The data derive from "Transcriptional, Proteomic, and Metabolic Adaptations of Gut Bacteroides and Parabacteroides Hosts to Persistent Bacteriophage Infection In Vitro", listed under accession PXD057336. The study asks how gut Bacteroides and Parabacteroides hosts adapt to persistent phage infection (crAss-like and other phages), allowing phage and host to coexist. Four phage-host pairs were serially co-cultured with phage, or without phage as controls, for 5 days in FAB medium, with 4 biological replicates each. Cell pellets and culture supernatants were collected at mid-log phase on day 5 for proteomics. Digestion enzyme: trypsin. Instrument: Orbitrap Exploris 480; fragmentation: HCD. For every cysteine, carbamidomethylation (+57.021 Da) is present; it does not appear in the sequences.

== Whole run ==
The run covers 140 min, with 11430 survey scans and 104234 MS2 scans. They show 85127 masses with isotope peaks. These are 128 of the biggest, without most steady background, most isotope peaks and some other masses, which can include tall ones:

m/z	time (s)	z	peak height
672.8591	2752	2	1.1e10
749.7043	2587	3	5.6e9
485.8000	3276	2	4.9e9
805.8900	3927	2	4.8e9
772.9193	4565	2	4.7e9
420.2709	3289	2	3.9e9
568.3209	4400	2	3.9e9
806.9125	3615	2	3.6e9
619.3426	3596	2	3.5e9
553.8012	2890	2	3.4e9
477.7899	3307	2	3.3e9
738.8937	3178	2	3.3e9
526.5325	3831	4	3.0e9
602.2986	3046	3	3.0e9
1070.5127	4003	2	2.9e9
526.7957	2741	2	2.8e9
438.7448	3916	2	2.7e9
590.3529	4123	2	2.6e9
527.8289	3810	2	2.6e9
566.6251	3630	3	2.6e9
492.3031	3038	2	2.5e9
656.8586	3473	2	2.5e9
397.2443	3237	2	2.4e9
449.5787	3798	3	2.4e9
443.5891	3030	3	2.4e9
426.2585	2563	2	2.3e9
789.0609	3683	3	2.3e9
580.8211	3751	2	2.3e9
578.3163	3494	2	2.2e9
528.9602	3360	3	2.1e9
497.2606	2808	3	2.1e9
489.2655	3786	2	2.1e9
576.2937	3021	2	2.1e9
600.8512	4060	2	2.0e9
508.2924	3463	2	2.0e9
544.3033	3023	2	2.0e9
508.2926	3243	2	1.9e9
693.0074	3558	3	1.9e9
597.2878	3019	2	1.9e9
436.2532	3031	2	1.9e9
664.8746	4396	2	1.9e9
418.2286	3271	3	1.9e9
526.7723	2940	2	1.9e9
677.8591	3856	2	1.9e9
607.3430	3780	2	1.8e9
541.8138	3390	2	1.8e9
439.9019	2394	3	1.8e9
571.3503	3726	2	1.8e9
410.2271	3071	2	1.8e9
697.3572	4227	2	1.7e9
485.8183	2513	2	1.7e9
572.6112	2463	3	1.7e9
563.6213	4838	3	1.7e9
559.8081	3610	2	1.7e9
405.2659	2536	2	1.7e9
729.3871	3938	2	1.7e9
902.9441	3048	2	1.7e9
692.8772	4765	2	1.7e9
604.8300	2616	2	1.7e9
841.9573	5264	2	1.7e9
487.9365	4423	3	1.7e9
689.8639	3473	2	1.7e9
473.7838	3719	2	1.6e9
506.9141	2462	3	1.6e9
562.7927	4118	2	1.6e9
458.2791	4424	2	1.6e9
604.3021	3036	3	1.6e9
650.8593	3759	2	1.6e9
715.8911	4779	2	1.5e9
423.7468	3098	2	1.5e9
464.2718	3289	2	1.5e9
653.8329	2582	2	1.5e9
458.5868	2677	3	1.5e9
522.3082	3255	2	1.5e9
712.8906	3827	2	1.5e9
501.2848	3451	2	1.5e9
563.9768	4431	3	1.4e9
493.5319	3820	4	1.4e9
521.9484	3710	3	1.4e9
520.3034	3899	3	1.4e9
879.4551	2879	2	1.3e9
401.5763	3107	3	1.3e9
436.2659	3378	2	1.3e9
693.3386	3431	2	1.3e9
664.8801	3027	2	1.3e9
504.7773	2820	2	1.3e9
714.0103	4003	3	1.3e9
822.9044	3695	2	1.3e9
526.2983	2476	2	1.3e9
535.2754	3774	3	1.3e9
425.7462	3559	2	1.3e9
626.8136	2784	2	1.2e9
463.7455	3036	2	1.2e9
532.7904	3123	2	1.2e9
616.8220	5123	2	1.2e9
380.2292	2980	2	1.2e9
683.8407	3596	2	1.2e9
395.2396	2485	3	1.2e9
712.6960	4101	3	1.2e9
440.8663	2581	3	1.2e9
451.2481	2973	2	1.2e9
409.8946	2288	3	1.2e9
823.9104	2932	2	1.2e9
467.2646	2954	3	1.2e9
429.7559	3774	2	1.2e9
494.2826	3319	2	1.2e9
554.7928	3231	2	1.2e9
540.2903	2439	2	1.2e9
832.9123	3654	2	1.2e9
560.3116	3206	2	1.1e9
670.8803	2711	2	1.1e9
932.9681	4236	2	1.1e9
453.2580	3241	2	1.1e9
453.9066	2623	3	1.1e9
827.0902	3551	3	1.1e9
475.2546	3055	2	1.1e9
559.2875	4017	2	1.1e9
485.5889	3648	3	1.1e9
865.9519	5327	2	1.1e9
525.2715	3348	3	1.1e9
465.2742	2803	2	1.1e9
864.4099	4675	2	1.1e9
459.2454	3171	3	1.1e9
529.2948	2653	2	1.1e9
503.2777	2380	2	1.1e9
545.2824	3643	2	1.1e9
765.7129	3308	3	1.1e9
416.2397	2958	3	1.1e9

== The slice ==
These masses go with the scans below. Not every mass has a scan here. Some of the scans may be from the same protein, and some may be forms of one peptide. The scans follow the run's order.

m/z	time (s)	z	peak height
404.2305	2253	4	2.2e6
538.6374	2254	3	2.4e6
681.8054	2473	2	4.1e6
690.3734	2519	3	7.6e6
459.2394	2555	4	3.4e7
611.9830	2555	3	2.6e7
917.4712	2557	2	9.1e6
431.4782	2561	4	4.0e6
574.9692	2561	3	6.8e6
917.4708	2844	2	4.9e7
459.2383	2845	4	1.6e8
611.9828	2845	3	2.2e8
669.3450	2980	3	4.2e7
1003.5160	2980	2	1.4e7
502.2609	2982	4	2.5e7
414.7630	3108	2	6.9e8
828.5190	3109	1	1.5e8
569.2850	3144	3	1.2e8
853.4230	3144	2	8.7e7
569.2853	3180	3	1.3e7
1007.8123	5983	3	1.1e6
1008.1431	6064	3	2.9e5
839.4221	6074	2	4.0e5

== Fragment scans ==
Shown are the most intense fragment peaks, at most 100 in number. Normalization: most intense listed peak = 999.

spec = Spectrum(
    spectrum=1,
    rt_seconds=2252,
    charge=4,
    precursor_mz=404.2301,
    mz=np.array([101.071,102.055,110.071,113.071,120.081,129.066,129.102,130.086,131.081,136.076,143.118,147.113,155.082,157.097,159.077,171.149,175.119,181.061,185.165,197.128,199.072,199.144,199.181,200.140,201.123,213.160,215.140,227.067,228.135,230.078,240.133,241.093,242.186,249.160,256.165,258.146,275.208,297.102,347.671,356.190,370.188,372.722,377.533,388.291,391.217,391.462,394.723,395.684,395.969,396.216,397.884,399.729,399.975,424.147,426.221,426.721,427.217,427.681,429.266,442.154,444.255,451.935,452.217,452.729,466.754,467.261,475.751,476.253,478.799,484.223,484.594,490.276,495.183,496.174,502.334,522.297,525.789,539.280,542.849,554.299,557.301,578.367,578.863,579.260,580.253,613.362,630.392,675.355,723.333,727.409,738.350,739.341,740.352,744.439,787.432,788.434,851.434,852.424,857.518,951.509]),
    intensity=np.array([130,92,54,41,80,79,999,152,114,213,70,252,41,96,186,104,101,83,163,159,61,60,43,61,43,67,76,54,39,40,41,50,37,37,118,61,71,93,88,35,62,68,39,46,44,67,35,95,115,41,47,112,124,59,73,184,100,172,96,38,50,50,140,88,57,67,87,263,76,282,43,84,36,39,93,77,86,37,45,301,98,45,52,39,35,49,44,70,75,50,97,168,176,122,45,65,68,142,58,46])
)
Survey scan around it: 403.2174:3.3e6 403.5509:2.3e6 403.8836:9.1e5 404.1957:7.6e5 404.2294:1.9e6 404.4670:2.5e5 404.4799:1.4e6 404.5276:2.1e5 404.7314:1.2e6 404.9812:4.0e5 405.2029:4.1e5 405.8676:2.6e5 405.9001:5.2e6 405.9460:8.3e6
Assignments: y1+ (147.113) | y2+ (275.208) | y3+ (388.291) | y4+ (502.334) | y5+ (630.392) | y6+ (744.439) | y6++ (372.722) | y7+ (857.518) | y7++ (429.266) | y8++ (478.799) | y9++ (542.849) | y10++ (578.367) | y1-H2O+ (129.102) | y1-NH3+ (130.086) | y5-NH3+ (613.362) | y6-NH3+ (727.409) | b2-NH3+ (227.067) | b4-NH3+ (442.154) | b7-NH3+ (740.352) | b7-H2O++ (370.188) | b8-NH3++ (427.217) | a1+ (101.071) | precursor-H2O++++ (399.729) | precursor-NH3++++ (399.975) | int(INQ) (356.190)
Best candidate: QDNTAKVINQNLKK, firm, 99%
Source protein: Tetratricopeptide repeat protein (DWX27_16610, A0A412P5Y6, Bacteroides intestinalis)

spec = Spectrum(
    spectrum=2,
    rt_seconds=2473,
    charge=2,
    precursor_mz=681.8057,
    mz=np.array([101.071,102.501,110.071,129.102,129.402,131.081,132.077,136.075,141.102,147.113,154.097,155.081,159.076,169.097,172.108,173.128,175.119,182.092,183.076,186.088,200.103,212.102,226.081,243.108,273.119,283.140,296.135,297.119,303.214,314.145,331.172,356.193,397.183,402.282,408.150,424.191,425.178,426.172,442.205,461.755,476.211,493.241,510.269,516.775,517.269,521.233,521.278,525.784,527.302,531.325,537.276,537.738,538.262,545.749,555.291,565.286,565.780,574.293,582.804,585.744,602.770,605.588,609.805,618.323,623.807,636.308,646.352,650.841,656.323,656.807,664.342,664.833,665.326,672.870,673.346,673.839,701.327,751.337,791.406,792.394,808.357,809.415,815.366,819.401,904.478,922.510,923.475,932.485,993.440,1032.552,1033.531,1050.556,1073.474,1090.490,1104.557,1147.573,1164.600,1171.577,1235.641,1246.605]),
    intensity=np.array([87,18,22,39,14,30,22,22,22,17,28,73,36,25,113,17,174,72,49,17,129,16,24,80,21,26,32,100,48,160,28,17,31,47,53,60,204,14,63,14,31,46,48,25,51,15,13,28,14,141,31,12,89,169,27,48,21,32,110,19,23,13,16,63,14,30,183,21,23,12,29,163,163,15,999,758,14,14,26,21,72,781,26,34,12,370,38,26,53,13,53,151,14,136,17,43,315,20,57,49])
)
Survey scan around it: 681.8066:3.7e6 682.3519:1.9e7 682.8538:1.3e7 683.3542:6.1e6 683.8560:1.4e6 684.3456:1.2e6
Assignments: y1+ (175.119) | y4+ (521.278) | y5+ (636.308) | y6+ (751.337) | y7+ (808.357) | y9+ (993.440) | y10+ (1090.490) | y10++ (545.749) | y11++ (602.770) | b2+ (159.076) | b3+ (273.119) | a2+ (131.081) | imm. Q (101.071)
Best candidate: SANPANGDDAFQR, good, 90%
Source protein: Tetratricopeptide repeat protein (DWX27_16610, A0A412P5Y6, Bacteroides intestinalis)

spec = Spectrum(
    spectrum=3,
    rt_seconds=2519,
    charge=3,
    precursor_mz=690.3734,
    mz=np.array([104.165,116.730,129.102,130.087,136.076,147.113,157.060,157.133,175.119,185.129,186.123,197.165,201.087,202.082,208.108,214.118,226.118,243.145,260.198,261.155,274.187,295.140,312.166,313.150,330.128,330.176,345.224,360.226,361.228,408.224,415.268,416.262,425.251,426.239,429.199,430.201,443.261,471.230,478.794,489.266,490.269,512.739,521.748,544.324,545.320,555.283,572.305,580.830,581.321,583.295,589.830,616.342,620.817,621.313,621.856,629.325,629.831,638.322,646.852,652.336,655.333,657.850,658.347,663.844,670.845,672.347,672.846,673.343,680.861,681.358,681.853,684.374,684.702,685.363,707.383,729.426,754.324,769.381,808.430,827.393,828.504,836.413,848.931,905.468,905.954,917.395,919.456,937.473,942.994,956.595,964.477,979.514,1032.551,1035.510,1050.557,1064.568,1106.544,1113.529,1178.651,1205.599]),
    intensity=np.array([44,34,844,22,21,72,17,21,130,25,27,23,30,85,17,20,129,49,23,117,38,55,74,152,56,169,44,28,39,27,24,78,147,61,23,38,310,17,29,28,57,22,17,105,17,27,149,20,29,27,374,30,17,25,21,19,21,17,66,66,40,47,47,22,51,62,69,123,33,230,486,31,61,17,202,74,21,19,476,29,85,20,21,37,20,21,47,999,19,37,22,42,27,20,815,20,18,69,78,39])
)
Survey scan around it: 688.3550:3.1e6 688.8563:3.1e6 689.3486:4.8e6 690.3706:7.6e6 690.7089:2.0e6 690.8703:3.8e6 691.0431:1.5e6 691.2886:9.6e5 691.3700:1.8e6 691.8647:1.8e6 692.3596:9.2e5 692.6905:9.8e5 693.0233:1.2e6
Assignments: y1+ (147.113) | y2+ (260.198) | y5+ (616.342) | y6+ (729.426) | y7+ (828.504) | y8+ (956.595) | y8++ (478.794) | y11++ (621.856) | y16++ (942.994) | b2+ (185.129) | b7+ (827.393) | b8++ (471.230) | b9++ (521.748) | b10+ (1113.529) | b11++ (621.313) | b12++ (670.845) | b16++ (905.468) | y1-H2O+ (129.102) | y1-NH3+ (130.087) | b9-H2O++ (512.739) | a2+ (157.133) | precursor-H2O+++ (684.374) | precursor-NH3+++ (684.702)
Best candidate: LAENRQDNTAKVINQNLK, good, 90%
Source protein: Tetratricopeptide repeat protein (DWX27_16610, A0A412P5Y6, Bacteroides intestinalis)

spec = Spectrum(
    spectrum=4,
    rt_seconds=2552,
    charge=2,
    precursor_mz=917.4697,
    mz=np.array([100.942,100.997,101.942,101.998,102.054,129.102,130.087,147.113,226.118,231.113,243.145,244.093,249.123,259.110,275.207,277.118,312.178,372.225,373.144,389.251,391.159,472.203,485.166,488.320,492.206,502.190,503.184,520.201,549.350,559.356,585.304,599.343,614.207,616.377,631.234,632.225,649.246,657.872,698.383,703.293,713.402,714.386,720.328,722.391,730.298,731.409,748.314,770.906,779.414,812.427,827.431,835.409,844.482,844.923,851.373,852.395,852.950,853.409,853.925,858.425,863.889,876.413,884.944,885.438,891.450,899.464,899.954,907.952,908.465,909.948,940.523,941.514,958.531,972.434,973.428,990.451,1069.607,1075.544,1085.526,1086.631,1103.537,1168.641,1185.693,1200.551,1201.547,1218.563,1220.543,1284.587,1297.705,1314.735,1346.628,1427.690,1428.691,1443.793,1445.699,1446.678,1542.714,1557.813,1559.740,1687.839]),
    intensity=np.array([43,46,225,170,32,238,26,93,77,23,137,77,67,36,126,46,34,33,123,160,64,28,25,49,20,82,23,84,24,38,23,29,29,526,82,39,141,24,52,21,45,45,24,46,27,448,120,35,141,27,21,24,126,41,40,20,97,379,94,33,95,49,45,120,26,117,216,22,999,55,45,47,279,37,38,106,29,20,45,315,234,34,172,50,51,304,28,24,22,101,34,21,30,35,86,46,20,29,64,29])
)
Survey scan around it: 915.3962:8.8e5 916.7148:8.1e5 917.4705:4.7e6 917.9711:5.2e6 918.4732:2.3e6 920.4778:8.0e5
Assignments: y1+ (147.113) | y2+ (275.207) | y3+ (389.251) | y4+ (488.320) | y5+ (559.356) | y6+ (616.377) | y7+ (731.409) | y8+ (844.482) | y9+ (958.531) | y10+ (1086.631) | y11+ (1185.693) | y12+ (1314.735) | y12++ (657.872) | y13++ (722.391) | y14+ (1557.813) | y14++ (779.414) | y15++ (852.950) | b2+ (277.118) | b3+ (391.159) | b4+ (520.201) | b5+ (649.246) | b6+ (748.314) | b7+ (876.413) | b8+ (990.451) | b9+ (1103.537) | b10+ (1218.563) | b12+ (1346.628) | b13+ (1445.699) | b14+ (1559.740) | b15+ (1687.839) | y1-H2O+ (129.102) | y1-NH3+ (130.087) | y3-NH3+ (372.225) | y9-H2O+ (940.523) | y10-NH3+ (1069.607) | y12-NH3+ (1297.705) | y14-NH3++ (770.906) | b2-H2O+ (259.110) | b4-H2O+ (502.190) | b5-H2O+ (631.234) | b5-NH3+ (632.225) | b6-H2O+ (730.298) | b8-H2O+ (972.434) | b8-NH3+ (973.428) | b9-H2O+ (1085.526) | b10-H2O+ (1200.551) | b10-NH3+ (1201.547) | b13-H2O+ (1427.690) | b14-NH3+ (1542.714) | b15-H2O++ (835.409) | a1+ (102.054) | a2+ (249.123) | a4+ (492.206) | a9+ (1075.544) | precursor-H2O++ (908.465) | int(KN) (243.145) | int(NE) (244.093) | int(NEEV) (472.203) | b13-H2O+ isotope (1428.691)
Best candidate: EFNEEVKNIDGAVNKK, firm, 99%
Source protein: Tetratricopeptide repeat protein (DWX27_16610, A0A412P5Y6, Bacteroides intestinalis)

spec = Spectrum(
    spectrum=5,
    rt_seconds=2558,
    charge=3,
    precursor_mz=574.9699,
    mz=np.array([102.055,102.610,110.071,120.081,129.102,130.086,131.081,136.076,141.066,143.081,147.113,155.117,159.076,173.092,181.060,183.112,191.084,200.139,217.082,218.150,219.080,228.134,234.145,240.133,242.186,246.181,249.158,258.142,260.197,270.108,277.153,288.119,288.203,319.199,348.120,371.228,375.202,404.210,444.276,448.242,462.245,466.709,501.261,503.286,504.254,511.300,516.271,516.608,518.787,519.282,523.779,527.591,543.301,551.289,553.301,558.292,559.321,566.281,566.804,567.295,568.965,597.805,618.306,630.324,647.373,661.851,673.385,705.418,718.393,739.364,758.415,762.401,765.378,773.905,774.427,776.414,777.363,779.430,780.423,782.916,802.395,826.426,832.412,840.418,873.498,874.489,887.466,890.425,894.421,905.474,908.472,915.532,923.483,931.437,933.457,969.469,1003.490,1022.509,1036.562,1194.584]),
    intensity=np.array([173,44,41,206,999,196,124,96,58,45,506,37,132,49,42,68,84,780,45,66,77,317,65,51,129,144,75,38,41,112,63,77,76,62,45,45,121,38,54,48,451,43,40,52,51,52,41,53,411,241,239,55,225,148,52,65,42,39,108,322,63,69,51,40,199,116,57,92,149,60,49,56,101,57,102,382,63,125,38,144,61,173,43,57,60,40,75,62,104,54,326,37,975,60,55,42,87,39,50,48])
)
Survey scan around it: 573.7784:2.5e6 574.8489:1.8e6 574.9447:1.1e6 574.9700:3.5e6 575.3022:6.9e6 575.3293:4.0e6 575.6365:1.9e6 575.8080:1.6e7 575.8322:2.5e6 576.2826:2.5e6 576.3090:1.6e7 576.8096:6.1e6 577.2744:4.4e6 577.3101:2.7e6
Assignments: y1+ (147.113) | y2+ (246.181) | y5+ (618.306) | y6+ (765.378) | y7+ (894.421) | y8+ (1022.509) | y10++ (597.805) | y11++ (661.851) | y12++ (718.393) | y13++ (782.916) | y14++ (826.426) | y14+++ (551.289) | b2+ (159.076) | b3+ (288.119) | b10++ (553.301) | b13++ (739.364) | y1-H2O+ (129.102) | y1-NH3+ (130.086) | y13-H2O++ (773.905) | b2-H2O+ (141.066) | b3-H2O+ (270.108) | a2+ (131.081) | precursor-H2O+++ (568.965) | int(ELK) (371.228) | imm. E (102.055) | imm. F (120.081)
Best candidate: ASELKTAKEFNEEVK, firm, 99%
Source protein: Tetratricopeptide repeat protein (DWX27_16610, A0A412P5Y6, Bacteroides intestinalis)
Probable second peptide in the scan: NLFEKAETAK, charge 2, m/z 575.81; its peaks: y2+ (218.150) | b2+ (228.134) | y3+ (319.199) | b3+ (375.202) | y4+ (448.242) | y6+ (647.373) | y7+ (776.414) | y8+ (923.483) | y9+ (1036.562)

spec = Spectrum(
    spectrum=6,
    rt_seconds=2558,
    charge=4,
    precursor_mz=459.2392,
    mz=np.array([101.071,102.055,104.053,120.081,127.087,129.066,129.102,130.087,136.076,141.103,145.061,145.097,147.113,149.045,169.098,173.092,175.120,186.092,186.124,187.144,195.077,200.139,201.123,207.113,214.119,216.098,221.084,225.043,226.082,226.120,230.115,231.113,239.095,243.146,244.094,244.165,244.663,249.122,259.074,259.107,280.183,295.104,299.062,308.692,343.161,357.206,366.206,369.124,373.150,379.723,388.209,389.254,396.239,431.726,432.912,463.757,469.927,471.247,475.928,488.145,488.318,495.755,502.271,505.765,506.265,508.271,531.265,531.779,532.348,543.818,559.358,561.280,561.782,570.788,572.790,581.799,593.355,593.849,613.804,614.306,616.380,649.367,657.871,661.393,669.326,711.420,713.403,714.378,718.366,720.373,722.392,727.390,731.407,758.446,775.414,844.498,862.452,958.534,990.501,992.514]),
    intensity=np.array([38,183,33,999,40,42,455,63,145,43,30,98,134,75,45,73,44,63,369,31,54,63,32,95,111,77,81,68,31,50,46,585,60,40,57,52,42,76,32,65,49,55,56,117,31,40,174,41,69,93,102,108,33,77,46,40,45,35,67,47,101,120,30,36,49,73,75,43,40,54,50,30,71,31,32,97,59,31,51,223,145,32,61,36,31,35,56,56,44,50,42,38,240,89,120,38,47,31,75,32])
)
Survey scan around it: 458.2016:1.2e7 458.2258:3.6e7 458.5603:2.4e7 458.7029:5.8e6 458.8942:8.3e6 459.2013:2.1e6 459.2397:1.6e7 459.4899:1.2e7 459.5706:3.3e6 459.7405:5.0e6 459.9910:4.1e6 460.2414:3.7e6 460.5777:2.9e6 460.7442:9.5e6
The same neutral mass as scan 4, at another charge and at about the same time. Recurring here: that scan's y4+, y5+, y6+, y7+, y8+, y9+, y12++ and y13++.
Assignments: y1+ (147.113) | y3+ (389.254) | y4+ (488.318) | y4++ (244.663) | y5+ (559.358) | y5++ (280.183) | y6+ (616.380) | y6++ (308.692) | y7+ (731.407) | y7++ (366.206) | y8+ (844.498) | y9+ (958.534) | y10++ (543.818) | y11++ (593.355) | y12++ (657.871) | y13++ (722.392) | y1-H2O+ (129.102) | y1-NH3+ (130.087) | y7-H2O+ (713.403) | y7-NH3+ (714.378) | y7-H2O++ (357.206) | y12-NH3++ (649.367) | b2-H2O+ (259.107) | b3-H2O+ (373.150) | a1+ (102.055) | a2+ (249.122) | int(DGA) (244.094) | int(NID) (343.161) | imm. F (120.081)
Best candidate: EFNEEVKNIDGAVNKK, firm, 99%
Source protein: Tetratricopeptide repeat protein (DWX27_16610, A0A412P5Y6, Bacteroides intestinalis)

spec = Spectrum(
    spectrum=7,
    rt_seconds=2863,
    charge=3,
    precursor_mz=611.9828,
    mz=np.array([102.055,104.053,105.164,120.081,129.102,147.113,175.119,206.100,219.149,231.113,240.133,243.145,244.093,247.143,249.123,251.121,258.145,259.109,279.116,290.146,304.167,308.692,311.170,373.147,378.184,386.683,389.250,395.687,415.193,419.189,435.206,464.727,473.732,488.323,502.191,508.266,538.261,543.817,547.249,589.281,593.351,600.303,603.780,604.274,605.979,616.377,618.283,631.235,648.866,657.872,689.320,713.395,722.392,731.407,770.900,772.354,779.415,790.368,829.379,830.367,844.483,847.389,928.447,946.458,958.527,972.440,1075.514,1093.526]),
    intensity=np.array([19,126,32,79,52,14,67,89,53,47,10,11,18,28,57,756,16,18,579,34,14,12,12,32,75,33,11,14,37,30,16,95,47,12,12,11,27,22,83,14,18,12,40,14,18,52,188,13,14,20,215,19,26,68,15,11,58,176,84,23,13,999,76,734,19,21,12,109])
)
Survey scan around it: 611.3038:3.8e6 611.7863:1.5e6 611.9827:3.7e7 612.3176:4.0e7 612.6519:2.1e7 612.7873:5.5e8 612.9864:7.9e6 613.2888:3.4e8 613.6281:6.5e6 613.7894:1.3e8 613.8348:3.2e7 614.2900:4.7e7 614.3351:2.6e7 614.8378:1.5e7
The same neutral mass as scan 6, at another charge, but 5 min later. Shared peaks include scan 6's y6++, y7+, y8+, y9+, y10++, y11++, y12++ and y13++.
Assignments: y1+ (147.113) | y3+ (389.250) | y4+ (488.323) | y6+ (616.377) | y6++ (308.692) | y7+ (731.407) | y8+ (844.483) | y9+ (958.527) | y10++ (543.817) | y11++ (593.351) | y12++ (657.872) | y13++ (722.392) | y14++ (779.415) | y1-H2O+ (129.102) | y7-H2O+ (713.395) | y12-H2O++ (648.866) | y14-NH3++ (770.900) | b2-H2O+ (259.109) | b3-H2O+ (373.147) | b4-H2O+ (502.191) | b5-H2O+ (631.235) | b8-H2O+ (972.440) | a1+ (102.055) | a2+ (249.123) | precursor-H2O+++ (605.979) | imm. F (120.081)
Best candidate: EFNEEVKNIDGAVNKK, good, 90%
Source protein: Tetratricopeptide repeat protein (DWX27_16610, A0A412P5Y6, Bacteroides intestinalis)
Probable second peptide in the scan: MFVGTAAQEDR, charge 2, m/z 612.79; its peaks: y1+ (175.119) | b2+ (279.116) | y2+ (290.146) | b3+ (378.184) | y3+ (419.189) | b4+ (435.206) | y4+ (547.249) | y5+ (618.283) | y6+ (689.320) | y7+ (790.368) | y8+ (847.389) | y9+ (946.458) | y10+ (1093.526)

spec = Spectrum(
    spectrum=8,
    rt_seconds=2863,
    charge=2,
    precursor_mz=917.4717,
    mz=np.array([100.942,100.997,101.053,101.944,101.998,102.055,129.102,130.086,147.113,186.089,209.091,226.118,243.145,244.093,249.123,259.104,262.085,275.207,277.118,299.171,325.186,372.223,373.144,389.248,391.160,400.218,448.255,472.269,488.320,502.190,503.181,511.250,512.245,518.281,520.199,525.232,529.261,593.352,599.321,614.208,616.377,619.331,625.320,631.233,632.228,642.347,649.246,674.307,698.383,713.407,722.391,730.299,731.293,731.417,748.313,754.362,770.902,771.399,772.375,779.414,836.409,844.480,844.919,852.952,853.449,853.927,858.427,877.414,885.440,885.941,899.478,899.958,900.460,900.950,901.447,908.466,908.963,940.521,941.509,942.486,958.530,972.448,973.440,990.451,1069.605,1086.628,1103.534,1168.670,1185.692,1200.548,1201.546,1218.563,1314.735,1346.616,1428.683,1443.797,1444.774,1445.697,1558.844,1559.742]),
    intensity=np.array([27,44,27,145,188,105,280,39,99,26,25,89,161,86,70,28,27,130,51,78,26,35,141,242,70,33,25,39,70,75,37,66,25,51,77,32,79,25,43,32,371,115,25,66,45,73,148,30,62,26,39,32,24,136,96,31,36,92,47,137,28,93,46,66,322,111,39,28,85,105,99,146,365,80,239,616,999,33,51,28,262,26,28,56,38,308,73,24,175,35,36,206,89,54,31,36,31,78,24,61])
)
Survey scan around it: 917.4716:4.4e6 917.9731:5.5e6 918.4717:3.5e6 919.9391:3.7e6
Same neutral mass as scan 6, at another charge, but 5 min later. Shared peaks include scan 6's y1+, y3+, y4+, y6+, y8+, y9+, y11++ and y13++.
Assignments: y1+ (147.113) | y2+ (275.207) | y3+ (389.248) | y4+ (488.320) | y6+ (616.377) | y8+ (844.480) | y9+ (958.530) | y10+ (1086.628) | y11+ (1185.692) | y11++ (593.352) | y12+ (1314.735) | y13++ (722.391) | y14++ (779.414) | y15++ (852.952) | b2+ (277.118) | b3+ (391.160) | b4+ (520.199) | b5+ (649.246) | b6+ (748.313) | b8+ (990.451) | b9+ (1103.534) | b10+ (1218.563) | b12+ (1346.616) | b13+ (1445.697) | b14+ (1559.742) | y1-H2O+ (129.102) | y1-NH3+ (130.086) | y3-NH3+ (372.223) | y9-H2O+ (940.521) | y9-NH3+ (941.509) | y10-NH3+ (1069.605) | y11-NH3+ (1168.670) | y14-NH3++ (770.902) | b2-H2O+ (259.104) | b4-H2O+ (502.190) | b4-NH3+ (503.181) | b5-H2O+ (631.233) | b6-H2O+ (730.299) | b6-NH3+ (731.293) | b8-H2O+ (972.448) | b10-H2O+ (1200.548) | b10-NH3+ (1201.546) | a1+ (102.055) | a2+ (249.123) | precursor-H2O++ (908.466) | precursor-NH3++ (908.963) | int(KN) (243.145) | int(NE) (244.093)
Best candidate: EFNEEVKNIDGAVNKK, firm, 99%
Source protein: Tetratricopeptide repeat protein (DWX27_16610, A0A412P5Y6, Bacteroides intestinalis)

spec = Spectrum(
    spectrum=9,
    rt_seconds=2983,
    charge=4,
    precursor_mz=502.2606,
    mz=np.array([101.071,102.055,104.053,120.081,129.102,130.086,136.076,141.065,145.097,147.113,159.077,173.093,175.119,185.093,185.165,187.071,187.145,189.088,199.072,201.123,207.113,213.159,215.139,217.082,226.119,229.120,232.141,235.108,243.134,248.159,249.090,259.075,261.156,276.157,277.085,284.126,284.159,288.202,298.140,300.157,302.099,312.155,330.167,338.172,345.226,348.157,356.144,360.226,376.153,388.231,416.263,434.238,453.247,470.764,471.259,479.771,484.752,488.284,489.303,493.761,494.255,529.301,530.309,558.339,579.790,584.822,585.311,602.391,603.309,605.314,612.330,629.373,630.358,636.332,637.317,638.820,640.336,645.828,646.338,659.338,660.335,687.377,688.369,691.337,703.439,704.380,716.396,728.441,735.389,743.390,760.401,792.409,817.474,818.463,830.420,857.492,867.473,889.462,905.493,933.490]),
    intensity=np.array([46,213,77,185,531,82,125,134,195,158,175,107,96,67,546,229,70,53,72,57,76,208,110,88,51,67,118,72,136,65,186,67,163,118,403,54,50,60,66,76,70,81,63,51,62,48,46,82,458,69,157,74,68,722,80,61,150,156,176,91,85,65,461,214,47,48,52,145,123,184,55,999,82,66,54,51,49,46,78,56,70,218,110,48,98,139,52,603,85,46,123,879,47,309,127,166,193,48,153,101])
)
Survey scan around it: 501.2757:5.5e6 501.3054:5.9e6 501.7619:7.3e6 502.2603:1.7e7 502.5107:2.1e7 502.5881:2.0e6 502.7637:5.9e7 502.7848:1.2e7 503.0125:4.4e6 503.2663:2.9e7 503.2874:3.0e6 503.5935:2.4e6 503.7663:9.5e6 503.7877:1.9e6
Assignments: y1+ (147.113) | y2+ (261.156) | y3+ (360.226) | y5+ (488.284) | y6+ (603.309) | y7+ (716.396) | y9++ (479.771) | y10++ (529.301) | b2+ (173.093) | b6+ (691.337) | b11++ (645.828) | y1-H2O+ (129.102) | y1-NH3+ (130.086) | y5-NH3+ (471.259) | y9-H2O++ (470.764) | y11-H2O++ (584.822) | y11-NH3++ (585.311) | b3-NH3+ (284.159) | b10-H2O++ (579.790) | b11-NH3++ (637.317) | a2+ (145.097) | imm. E (102.055) | imm. F (120.081)
Best candidate: TAKEFNEEVKNIDGAVNK, firm, 99%
Source protein: Tetratricopeptide repeat protein (DWX27_16610, A0A412P5Y6, Bacteroides intestinalis)
Probable second peptide in the scan: M(ox)EVVNALGR, charge 2, m/z 502.76; its peaks: y1+ (175.119) | y2+ (232.141) | b2+ (277.085) | y3+ (345.226) | b3+ (376.153) | y4+ (416.263) | y5+ (530.309) | y6+ (629.373) | y7+ (728.441)

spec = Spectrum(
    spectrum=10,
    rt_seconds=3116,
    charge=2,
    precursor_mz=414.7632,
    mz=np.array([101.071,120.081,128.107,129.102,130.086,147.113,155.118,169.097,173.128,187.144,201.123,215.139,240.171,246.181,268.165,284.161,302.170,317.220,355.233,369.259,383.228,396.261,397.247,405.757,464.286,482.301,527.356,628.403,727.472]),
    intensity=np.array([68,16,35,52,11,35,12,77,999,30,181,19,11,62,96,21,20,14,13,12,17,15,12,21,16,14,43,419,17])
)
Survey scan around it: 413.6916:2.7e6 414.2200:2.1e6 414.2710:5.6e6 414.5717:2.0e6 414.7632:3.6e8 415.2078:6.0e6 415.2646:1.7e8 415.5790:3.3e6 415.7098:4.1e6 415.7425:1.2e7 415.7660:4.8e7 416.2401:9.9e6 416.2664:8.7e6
Assignments: y1+ (147.113) | y2+ (246.181) | y3+ (317.220) | y5+ (527.356) | y6+ (628.403) | y7+ (727.472) | b2+ (201.123) | b3+ (302.170) | y1-H2O+ (129.102) | y1-NH3+ (130.086) | y4-H2O+ (396.261) | y7-H2O++ (355.233) | b3-H2O+ (284.161) | b4-H2O+ (397.247) | a2+ (173.128) | precursor-H2O++ (405.757) | int(PA) (169.097) | int(TI-CO) (187.144) | int(TI) (215.139) | int(PAV) (268.165) | int(TIPA) (383.228)
Best candidate: TVTIPAVK, firm, 99%
Source protein: Tetratricopeptide repeat protein (DWX27_16610, A0A412P5Y6, Bacteroides intestinalis)

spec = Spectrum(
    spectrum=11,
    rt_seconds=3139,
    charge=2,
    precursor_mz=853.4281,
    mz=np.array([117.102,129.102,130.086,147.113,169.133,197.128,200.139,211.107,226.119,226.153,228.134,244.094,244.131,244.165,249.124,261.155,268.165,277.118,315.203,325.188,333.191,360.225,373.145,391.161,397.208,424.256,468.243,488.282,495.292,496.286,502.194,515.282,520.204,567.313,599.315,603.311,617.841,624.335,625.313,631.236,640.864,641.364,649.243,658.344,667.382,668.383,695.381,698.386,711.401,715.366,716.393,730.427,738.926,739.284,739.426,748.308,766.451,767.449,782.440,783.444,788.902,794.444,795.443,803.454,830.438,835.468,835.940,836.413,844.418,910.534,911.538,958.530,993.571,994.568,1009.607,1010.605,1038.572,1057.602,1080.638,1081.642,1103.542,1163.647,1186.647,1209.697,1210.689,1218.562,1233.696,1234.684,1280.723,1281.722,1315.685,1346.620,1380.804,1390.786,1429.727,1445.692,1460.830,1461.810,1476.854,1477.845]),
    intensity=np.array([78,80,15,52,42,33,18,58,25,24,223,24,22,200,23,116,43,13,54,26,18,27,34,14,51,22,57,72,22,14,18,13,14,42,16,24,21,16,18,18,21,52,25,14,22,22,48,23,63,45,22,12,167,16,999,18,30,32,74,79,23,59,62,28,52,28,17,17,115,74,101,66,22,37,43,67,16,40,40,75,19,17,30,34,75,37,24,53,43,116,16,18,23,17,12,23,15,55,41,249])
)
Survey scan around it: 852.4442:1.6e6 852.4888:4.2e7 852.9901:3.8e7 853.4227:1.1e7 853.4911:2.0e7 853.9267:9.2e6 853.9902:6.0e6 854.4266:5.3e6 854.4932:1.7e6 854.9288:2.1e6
Compared with scan 4, this peptide measures about 128.08 Da lighter. The peaks in common include scan 4's b4+, b5+, b6+, b9+, b10+, b12+, b13+ and y1+. Moved by the same mass: that scan's y6+ to 488.282 (y5+ here), y7+ to 603.311 (y6+ here), y8+ to 716.393 (y7+ here), y9+ to 830.438 (y8+ here), y10+ to 958.530 (y9+ here).
Assignments: y1+ (147.113) | y2+ (261.155) | y3+ (360.225) | y5+ (488.282) | y6+ (603.311) | y7+ (716.393) | y8+ (830.438) | y9+ (958.530) | y10+ (1057.602) | y11+ (1186.647) | y12+ (1315.685) | y12++ (658.344) | y13+ (1429.727) | y13++ (715.366) | y14++ (788.902) | b2+ (277.118) | b3+ (391.161) | b4+ (520.204) | b5+ (649.243) | b6+ (748.308) | b9+ (1103.542) | b10+ (1218.562) | b12+ (1346.620) | b13+ (1445.692) | y1-H2O+ (129.102) | y1-NH3+ (130.086) | y2-NH3+ (244.131) | y7-H2O+ (698.386) | b4-H2O+ (502.194) | b5-H2O+ (631.236) | a2+ (249.124) | precursor-H2O++ (844.418)
Best candidate: EFNEEVKNIDGAVNK, good, 90%
Source protein: Tetratricopeptide repeat protein (DWX27_16610, A0A412P5Y6, Bacteroides intestinalis)
Probable second peptide in the scan: VQPVAEAVKAPVAEAPK, charge 2, m/z 852.49; its peaks: b2+ (228.134) | y2+ (244.165) | y3+ (315.203) | b3+ (325.188) | b4+ (424.256) | b5+ (495.292) | y5+ (515.282) | b6+ (624.335) | y7+ (711.401) | y8+ (782.440) | b8+ (794.444) | y9+ (910.534) | b10+ (993.571) | y10+ (1009.607) | y11+ (1080.638) | y13+ (1280.723)

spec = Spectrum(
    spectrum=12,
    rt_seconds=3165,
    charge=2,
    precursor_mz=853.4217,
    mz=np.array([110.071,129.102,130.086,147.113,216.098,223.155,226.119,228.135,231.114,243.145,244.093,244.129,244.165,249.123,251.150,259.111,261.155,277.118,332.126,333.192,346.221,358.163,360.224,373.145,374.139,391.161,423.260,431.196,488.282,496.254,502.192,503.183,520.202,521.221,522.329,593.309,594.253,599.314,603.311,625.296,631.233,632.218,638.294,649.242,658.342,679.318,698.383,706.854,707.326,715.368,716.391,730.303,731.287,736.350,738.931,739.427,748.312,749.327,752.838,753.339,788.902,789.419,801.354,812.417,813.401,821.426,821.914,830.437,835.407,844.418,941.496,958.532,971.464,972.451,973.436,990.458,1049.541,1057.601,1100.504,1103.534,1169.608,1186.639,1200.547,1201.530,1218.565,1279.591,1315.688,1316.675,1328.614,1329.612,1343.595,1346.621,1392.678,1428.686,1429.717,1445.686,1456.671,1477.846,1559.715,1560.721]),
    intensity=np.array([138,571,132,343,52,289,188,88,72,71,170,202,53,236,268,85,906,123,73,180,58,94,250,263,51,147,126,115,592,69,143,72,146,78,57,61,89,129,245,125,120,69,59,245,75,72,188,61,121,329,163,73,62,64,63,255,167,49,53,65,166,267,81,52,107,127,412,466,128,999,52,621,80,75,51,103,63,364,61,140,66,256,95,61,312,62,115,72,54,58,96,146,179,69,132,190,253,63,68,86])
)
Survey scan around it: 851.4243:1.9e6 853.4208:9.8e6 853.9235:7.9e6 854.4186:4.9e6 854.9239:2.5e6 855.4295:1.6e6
Same precursor as scan 11 and at about the same time. Recurring here: that scan's y9+, y10+, y11+, y12+, y12++, y13+, y13++ and y14++.
Assignments: y1+ (147.113) | y2+ (261.155) | y3+ (360.224) | y5+ (488.282) | y6+ (603.311) | y7+ (716.391) | y8+ (830.437) | y9+ (958.532) | y10+ (1057.601) | y11+ (1186.639) | y12+ (1315.688) | y12++ (658.342) | y13+ (1429.717) | y13++ (715.368) | y14++ (788.902) | b2+ (277.118) | b3+ (391.161) | b4+ (520.202) | b5+ (649.242) | b6+ (748.312) | b8+ (990.458) | b9+ (1103.534) | b10+ (1218.565) | b11++ (638.294) | b12+ (1346.621) | b13+ (1445.686) | b14+ (1559.715) | y1-H2O+ (129.102) | y1-NH3+ (130.086) | y2-H2O+ (243.145) | y2-NH3+ (244.129) | y7-H2O+ (698.383) | y8-H2O+ (812.417) | y8-NH3+ (813.401) | y9-NH3+ (941.496) | y11-NH3+ (1169.608) | y13-NH3++ (706.854) | b2-H2O+ (259.111) | b3-H2O+ (373.145) | b3-NH3+ (374.139) | b4-H2O+ (502.192) | b4-NH3+ (503.183) | b5-H2O+ (631.233) | b5-NH3+ (632.218) | b6-H2O+ (730.303) | b6-NH3+ (731.287) | b8-H2O+ (972.451) | b8-NH3+ (973.436) | b10-H2O+ (1200.547) | b10-NH3+ (1201.530) | b12-H2O+ (1328.614) | b12-NH3+ (1329.612) | a2+ (249.123) | precursor-H2O++ (844.418) | int(NE-CO) (216.098) | int(NI) (228.135) | int(NE) (244.093) | int(EEV) (358.163) | b14+ isotope (1560.721)
Best candidate: EFNEEVKNIDGAVNK, firm, 99%
Source protein: Tetratricopeptide repeat protein (DWX27_16610, A0A412P5Y6, Bacteroides intestinalis)

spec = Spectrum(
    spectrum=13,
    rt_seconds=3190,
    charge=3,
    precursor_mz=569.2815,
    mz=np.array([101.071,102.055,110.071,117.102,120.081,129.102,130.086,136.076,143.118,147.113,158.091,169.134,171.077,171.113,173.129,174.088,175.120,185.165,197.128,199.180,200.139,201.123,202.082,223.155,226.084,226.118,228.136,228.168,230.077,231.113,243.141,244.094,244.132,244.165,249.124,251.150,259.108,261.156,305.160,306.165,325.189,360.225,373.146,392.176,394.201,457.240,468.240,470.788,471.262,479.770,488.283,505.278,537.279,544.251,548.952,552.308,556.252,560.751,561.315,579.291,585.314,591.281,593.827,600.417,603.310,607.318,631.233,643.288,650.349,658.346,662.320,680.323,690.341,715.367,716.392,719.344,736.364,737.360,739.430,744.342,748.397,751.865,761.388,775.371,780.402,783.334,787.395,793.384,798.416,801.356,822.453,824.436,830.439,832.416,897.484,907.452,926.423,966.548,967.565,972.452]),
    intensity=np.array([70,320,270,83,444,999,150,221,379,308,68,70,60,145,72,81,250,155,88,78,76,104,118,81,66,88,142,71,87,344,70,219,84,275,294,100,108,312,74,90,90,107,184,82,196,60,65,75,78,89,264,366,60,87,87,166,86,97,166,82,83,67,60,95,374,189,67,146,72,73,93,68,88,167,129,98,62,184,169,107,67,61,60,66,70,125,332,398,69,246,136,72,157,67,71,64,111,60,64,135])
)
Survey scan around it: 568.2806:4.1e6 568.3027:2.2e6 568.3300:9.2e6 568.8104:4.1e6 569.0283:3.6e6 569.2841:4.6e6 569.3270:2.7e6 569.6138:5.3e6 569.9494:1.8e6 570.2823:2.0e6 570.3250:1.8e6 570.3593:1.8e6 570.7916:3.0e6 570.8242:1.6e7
Same neutral mass as scan 12, at another charge and at about the same time. Recurring here: that scan's y2+, y3+, y5+, y6+, y7+, y8+, y12++ and y13++.
Assignments: y1+ (147.113) | y2+ (261.156) | y3+ (360.225) | y5+ (488.283) | y6+ (603.310) | y7+ (716.392) | y8+ (830.439) | y9++ (479.770) | y11++ (593.827) | y12++ (658.346) | y13++ (715.367) | y1-H2O+ (129.102) | y1-NH3+ (130.086) | y2-NH3+ (244.132) | y5-NH3+ (471.262) | y11-NH3++ (585.314) | b2-H2O+ (259.108) | b3-H2O+ (373.146) | b5-H2O+ (631.233) | b8-H2O+ (972.452) | a1+ (102.055) | a2+ (249.124) | int(GAV) (228.136) | int(DGA) (244.094) | imm. F (120.081)
Best candidate: EFNEEVKNIDGAVNK, good, 90%
Source protein: Tetratricopeptide repeat protein (DWX27_16610, A0A412P5Y6, Bacteroides intestinalis)

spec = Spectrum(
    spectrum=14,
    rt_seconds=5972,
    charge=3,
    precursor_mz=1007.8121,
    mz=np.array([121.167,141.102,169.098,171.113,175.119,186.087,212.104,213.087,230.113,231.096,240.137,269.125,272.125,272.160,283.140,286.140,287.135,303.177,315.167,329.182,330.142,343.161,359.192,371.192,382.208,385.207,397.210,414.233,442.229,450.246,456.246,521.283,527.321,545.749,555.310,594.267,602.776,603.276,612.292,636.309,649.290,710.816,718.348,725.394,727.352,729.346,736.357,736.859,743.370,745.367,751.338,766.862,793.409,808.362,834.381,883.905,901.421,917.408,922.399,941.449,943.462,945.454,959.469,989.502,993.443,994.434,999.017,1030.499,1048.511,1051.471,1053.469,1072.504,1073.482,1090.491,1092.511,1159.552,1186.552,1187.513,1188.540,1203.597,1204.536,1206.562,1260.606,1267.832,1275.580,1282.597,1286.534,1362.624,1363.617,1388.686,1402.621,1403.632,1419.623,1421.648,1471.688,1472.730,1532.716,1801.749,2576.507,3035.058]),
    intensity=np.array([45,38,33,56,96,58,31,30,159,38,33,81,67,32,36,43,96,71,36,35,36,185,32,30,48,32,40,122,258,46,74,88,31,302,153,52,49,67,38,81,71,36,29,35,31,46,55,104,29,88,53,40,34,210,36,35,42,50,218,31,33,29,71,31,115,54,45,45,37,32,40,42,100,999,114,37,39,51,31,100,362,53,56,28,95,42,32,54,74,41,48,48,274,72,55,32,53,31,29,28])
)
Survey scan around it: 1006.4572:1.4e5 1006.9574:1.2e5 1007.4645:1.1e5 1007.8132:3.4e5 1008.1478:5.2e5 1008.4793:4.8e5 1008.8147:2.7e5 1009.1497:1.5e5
Against scan 2, this peptide measures about 1658.82 Da heavier. The peaks in common include that scan's y1+, y4+, y5+, y6+, y7+, y9+, y10++ and y11++.
Assignments: y1+ (175.119) | y2+ (303.177) | y3+ (450.246) | y4+ (521.283) | y5+ (636.309) | y6+ (751.338) | y7+ (808.362) | y8+ (922.399) | y9+ (993.443) | y10++ (545.749) | y11+ (1204.536) | y11++ (602.776) | y12+ (1275.580) | y13+ (1362.624) | y14+ (1419.623) | y15+ (1532.716) | y15++ (766.862) | b2+ (171.113) | b3+ (286.140) | b4+ (343.161) | b5+ (442.229) | b6+ (555.310) | b10+ (959.469) | b11+ (1090.491) | b12+ (1203.597) | b13+ (1260.606) | b14+ (1388.686) | y10-NH3+ (1073.482) | y11-NH3+ (1187.513) | y11-NH3++ (594.267) | y14-NH3+ (1402.621) | y18-NH3++ (901.421) | b8-H2O+ (725.394) | b10-H2O+ (941.449) | b11-H2O+ (1072.504) | b15-H2O+ (1471.688) | a4+ (315.167) | a5+ (414.233) | a6+ (527.321) | int(PA-CO) (141.102) | int(PA) (169.098) | int(GQ) (186.087) | int(NP) (212.104) | int(QT) (230.113) | int(GQT-H2O) (269.125) | int(DGV) (272.125) | int(TLG) (272.160) | int(ANP) (283.140) | int(GQT) (287.135) | int(LGSA) (329.182) | int(GSAN) (330.142) | int(TLGS) (359.192) | int(DGVI) (385.207) | y11++ isotope (603.276) | y13+ isotope (1363.617) | y14-NH3+ isotope (1403.632)
Best candidate: VADGVISTSEMIGQTLGSANPANGDDAFQR, firm, 99%
Source protein: Tetratricopeptide repeat protein (DWX27_16610, A0A412P5Y6, Bacteroides intestinalis)

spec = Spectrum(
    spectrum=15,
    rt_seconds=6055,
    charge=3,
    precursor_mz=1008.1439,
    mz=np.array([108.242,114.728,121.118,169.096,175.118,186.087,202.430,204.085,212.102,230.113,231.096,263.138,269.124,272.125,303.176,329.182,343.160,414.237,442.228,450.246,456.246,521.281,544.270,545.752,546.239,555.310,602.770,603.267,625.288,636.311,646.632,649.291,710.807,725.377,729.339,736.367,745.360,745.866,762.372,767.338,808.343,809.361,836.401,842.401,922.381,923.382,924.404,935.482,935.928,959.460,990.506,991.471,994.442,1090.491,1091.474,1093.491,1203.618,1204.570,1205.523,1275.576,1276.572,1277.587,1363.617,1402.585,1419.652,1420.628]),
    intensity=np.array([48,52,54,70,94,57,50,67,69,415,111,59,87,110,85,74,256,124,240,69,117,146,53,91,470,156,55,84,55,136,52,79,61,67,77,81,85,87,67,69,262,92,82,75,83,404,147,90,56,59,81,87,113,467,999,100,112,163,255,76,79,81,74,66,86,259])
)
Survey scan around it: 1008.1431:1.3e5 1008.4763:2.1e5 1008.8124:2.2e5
Against scan 14, the neutral mass is about 1.00 Da heavier. The peaks in common include that scan's b10+, b11+, y1+, y2+, y3+, y4+, y5+ and y7+. Shifted by that mass, divided by the ion's charge: scan 14's y8+ to 923.382, y9+ to 994.442, y10++ to 546.239, y11+ to 1205.523, y11++ to 603.267.
Assignments: y1+ (175.118) | y2+ (303.176) | y3+ (450.246) | y4+ (521.281) | y5+ (636.311) | y7+ (808.343) | y8+ (923.382) | y9+ (994.442) | y10+ (1091.474) | y10++ (546.239) | y11+ (1205.523) | y11++ (603.267) | y12+ (1276.572) | y14+ (1420.628) | y14++ (710.807) | y15++ (767.338) | b4+ (343.160) | b5+ (442.228) | b6+ (555.310) | b10+ (959.460) | b11+ (1090.491) | y14-H2O+ (1402.585) | y16-NH3++ (809.361) | b8-H2O+ (725.377) | a5+ (414.237) | int(PA) (169.096) | int(GQ) (186.087) | int(NP) (212.102) | int(QT) (230.113) | int(DGV) (272.125) | int(LGSA) (329.182)
Best candidate: VADGVISTSEMIGQTLGSANPAN(deam)GDDAFQR, firm, 99%
Source protein: Tetratricopeptide repeat protein (DWX27_16610, A0A412P5Y6, Bacteroides intestinalis)

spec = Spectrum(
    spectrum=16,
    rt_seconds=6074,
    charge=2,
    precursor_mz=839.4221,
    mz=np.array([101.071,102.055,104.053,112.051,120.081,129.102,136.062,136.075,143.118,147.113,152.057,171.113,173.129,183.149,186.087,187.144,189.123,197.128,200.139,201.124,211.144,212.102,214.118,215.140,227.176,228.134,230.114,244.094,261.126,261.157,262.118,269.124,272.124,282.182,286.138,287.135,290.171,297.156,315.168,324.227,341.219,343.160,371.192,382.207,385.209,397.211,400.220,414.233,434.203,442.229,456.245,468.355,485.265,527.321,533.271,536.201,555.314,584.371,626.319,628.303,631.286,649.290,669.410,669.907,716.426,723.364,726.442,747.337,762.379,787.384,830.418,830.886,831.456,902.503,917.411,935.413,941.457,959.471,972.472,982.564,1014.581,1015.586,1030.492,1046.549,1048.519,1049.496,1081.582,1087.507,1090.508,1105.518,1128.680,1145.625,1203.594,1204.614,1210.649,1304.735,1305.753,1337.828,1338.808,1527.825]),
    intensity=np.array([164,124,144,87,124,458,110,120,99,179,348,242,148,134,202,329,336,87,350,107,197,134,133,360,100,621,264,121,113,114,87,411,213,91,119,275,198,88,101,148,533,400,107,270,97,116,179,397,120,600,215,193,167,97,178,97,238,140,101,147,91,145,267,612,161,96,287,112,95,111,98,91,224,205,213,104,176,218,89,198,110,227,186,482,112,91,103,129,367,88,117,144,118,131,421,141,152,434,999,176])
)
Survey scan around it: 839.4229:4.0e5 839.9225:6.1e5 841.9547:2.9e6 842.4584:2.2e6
Relative to scan 14, the neutral mass is about 1343.58 Da lighter. The peaks in common include scan 14's b2+, b3+, b4+, b5+, b6+, b10+, b11+ and b12+.
Assignments: y2+ (189.123) | y3+ (290.171) | b2+ (171.113) | b3+ (286.138) | b4+ (343.160) | b5+ (442.229) | b6+ (555.314) | b9+ (830.418) | b10+ (959.471) | b11+ (1090.508) | b12+ (1203.594) | y4-H2O+ (400.220) | y11-H2O+ (1105.518) | b10-H2O+ (941.457) | a2+ (143.118) | a4+ (315.168) | a5+ (414.233) | a6+ (527.321) | imm. Q (101.071) | imm. E (102.055) | imm. M (104.053)
Best candidate: VADGVISTSEMIGQTLG, firm, 99%
Source protein: Tetratricopeptide repeat protein (DWX27_16610, A0A412P5Y6, Bacteroides intestinalis)

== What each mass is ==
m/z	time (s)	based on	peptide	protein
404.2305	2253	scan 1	QDNTAKVINQNLKK	Tetratricopeptide repeat protein (A0A412P5Y6)
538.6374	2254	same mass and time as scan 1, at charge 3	QDNTAKVINQNLKK	Tetratricopeptide repeat protein (A0A412P5Y6)
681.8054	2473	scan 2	SANPANGDDAFQR	Tetratricopeptide repeat protein (A0A412P5Y6)
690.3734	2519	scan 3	LAENRQDNTAKVINQNLK	Tetratricopeptide repeat protein (A0A412P5Y6)
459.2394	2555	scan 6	EFNEEVKNIDGAVNKK	Tetratricopeptide repeat protein (A0A412P5Y6)
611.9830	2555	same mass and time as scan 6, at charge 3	EFNEEVKNIDGAVNKK	Tetratricopeptide repeat protein (A0A412P5Y6)
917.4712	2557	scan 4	EFNEEVKNIDGAVNKK	Tetratricopeptide repeat protein (A0A412P5Y6)
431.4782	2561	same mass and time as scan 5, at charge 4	ASELKTAKEFNEEVK	Tetratricopeptide repeat protein (A0A412P5Y6)
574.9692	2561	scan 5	ASELKTAKEFNEEVK	Tetratricopeptide repeat protein (A0A412P5Y6)
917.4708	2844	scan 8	EFNEEVKNIDGAVNKK	Tetratricopeptide repeat protein (A0A412P5Y6)
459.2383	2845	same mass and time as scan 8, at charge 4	EFNEEVKNIDGAVNKK	Tetratricopeptide repeat protein (A0A412P5Y6)
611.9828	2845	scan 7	EFNEEVKNIDGAVNKK	Tetratricopeptide repeat protein (A0A412P5Y6)
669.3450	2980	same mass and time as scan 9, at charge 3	TAKEFNEEVKNIDGAVNK	Tetratricopeptide repeat protein (A0A412P5Y6)
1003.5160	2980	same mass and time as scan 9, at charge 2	TAKEFNEEVKNIDGAVNK	Tetratricopeptide repeat protein (A0A412P5Y6)
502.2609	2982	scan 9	TAKEFNEEVKNIDGAVNK	Tetratricopeptide repeat protein (A0A412P5Y6)
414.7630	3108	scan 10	TVTIPAVK	Tetratricopeptide repeat protein (A0A412P5Y6)
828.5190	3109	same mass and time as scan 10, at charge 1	TVTIPAVK	Tetratricopeptide repeat protein (A0A412P5Y6)
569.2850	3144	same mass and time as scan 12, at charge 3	EFNEEVKNIDGAVNK	Tetratricopeptide repeat protein (A0A412P5Y6)
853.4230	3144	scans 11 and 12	EFNEEVKNIDGAVNK	Tetratricopeptide repeat protein (A0A412P5Y6)
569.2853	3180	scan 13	EFNEEVKNIDGAVNK	Tetratricopeptide repeat protein (A0A412P5Y6)
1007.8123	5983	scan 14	VADGVISTSEMIGQTLGSANPANGDDAFQR	Tetratricopeptide repeat protein (A0A412P5Y6)
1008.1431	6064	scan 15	VADGVISTSEMIGQTLGSANPAN(deam)GDDAFQR	Tetratricopeptide repeat protein (A0A412P5Y6)
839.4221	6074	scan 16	VADGVISTSEMIGQTLG	Tetratricopeptide repeat protein (A0A412P5Y6)

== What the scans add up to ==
- Scans 1, 2, 3, 4, 5, 6, 7, 8, 9, 10, 11, 12, 13, 14, 15 and 16: 10 peptides of Tetratricopeptide repeat protein (DWX27_16610, A0A412P5Y6, Bacteroides intestinalis). These scans cover residues 134-171, 192-215 and 237-255 of its 563 residues.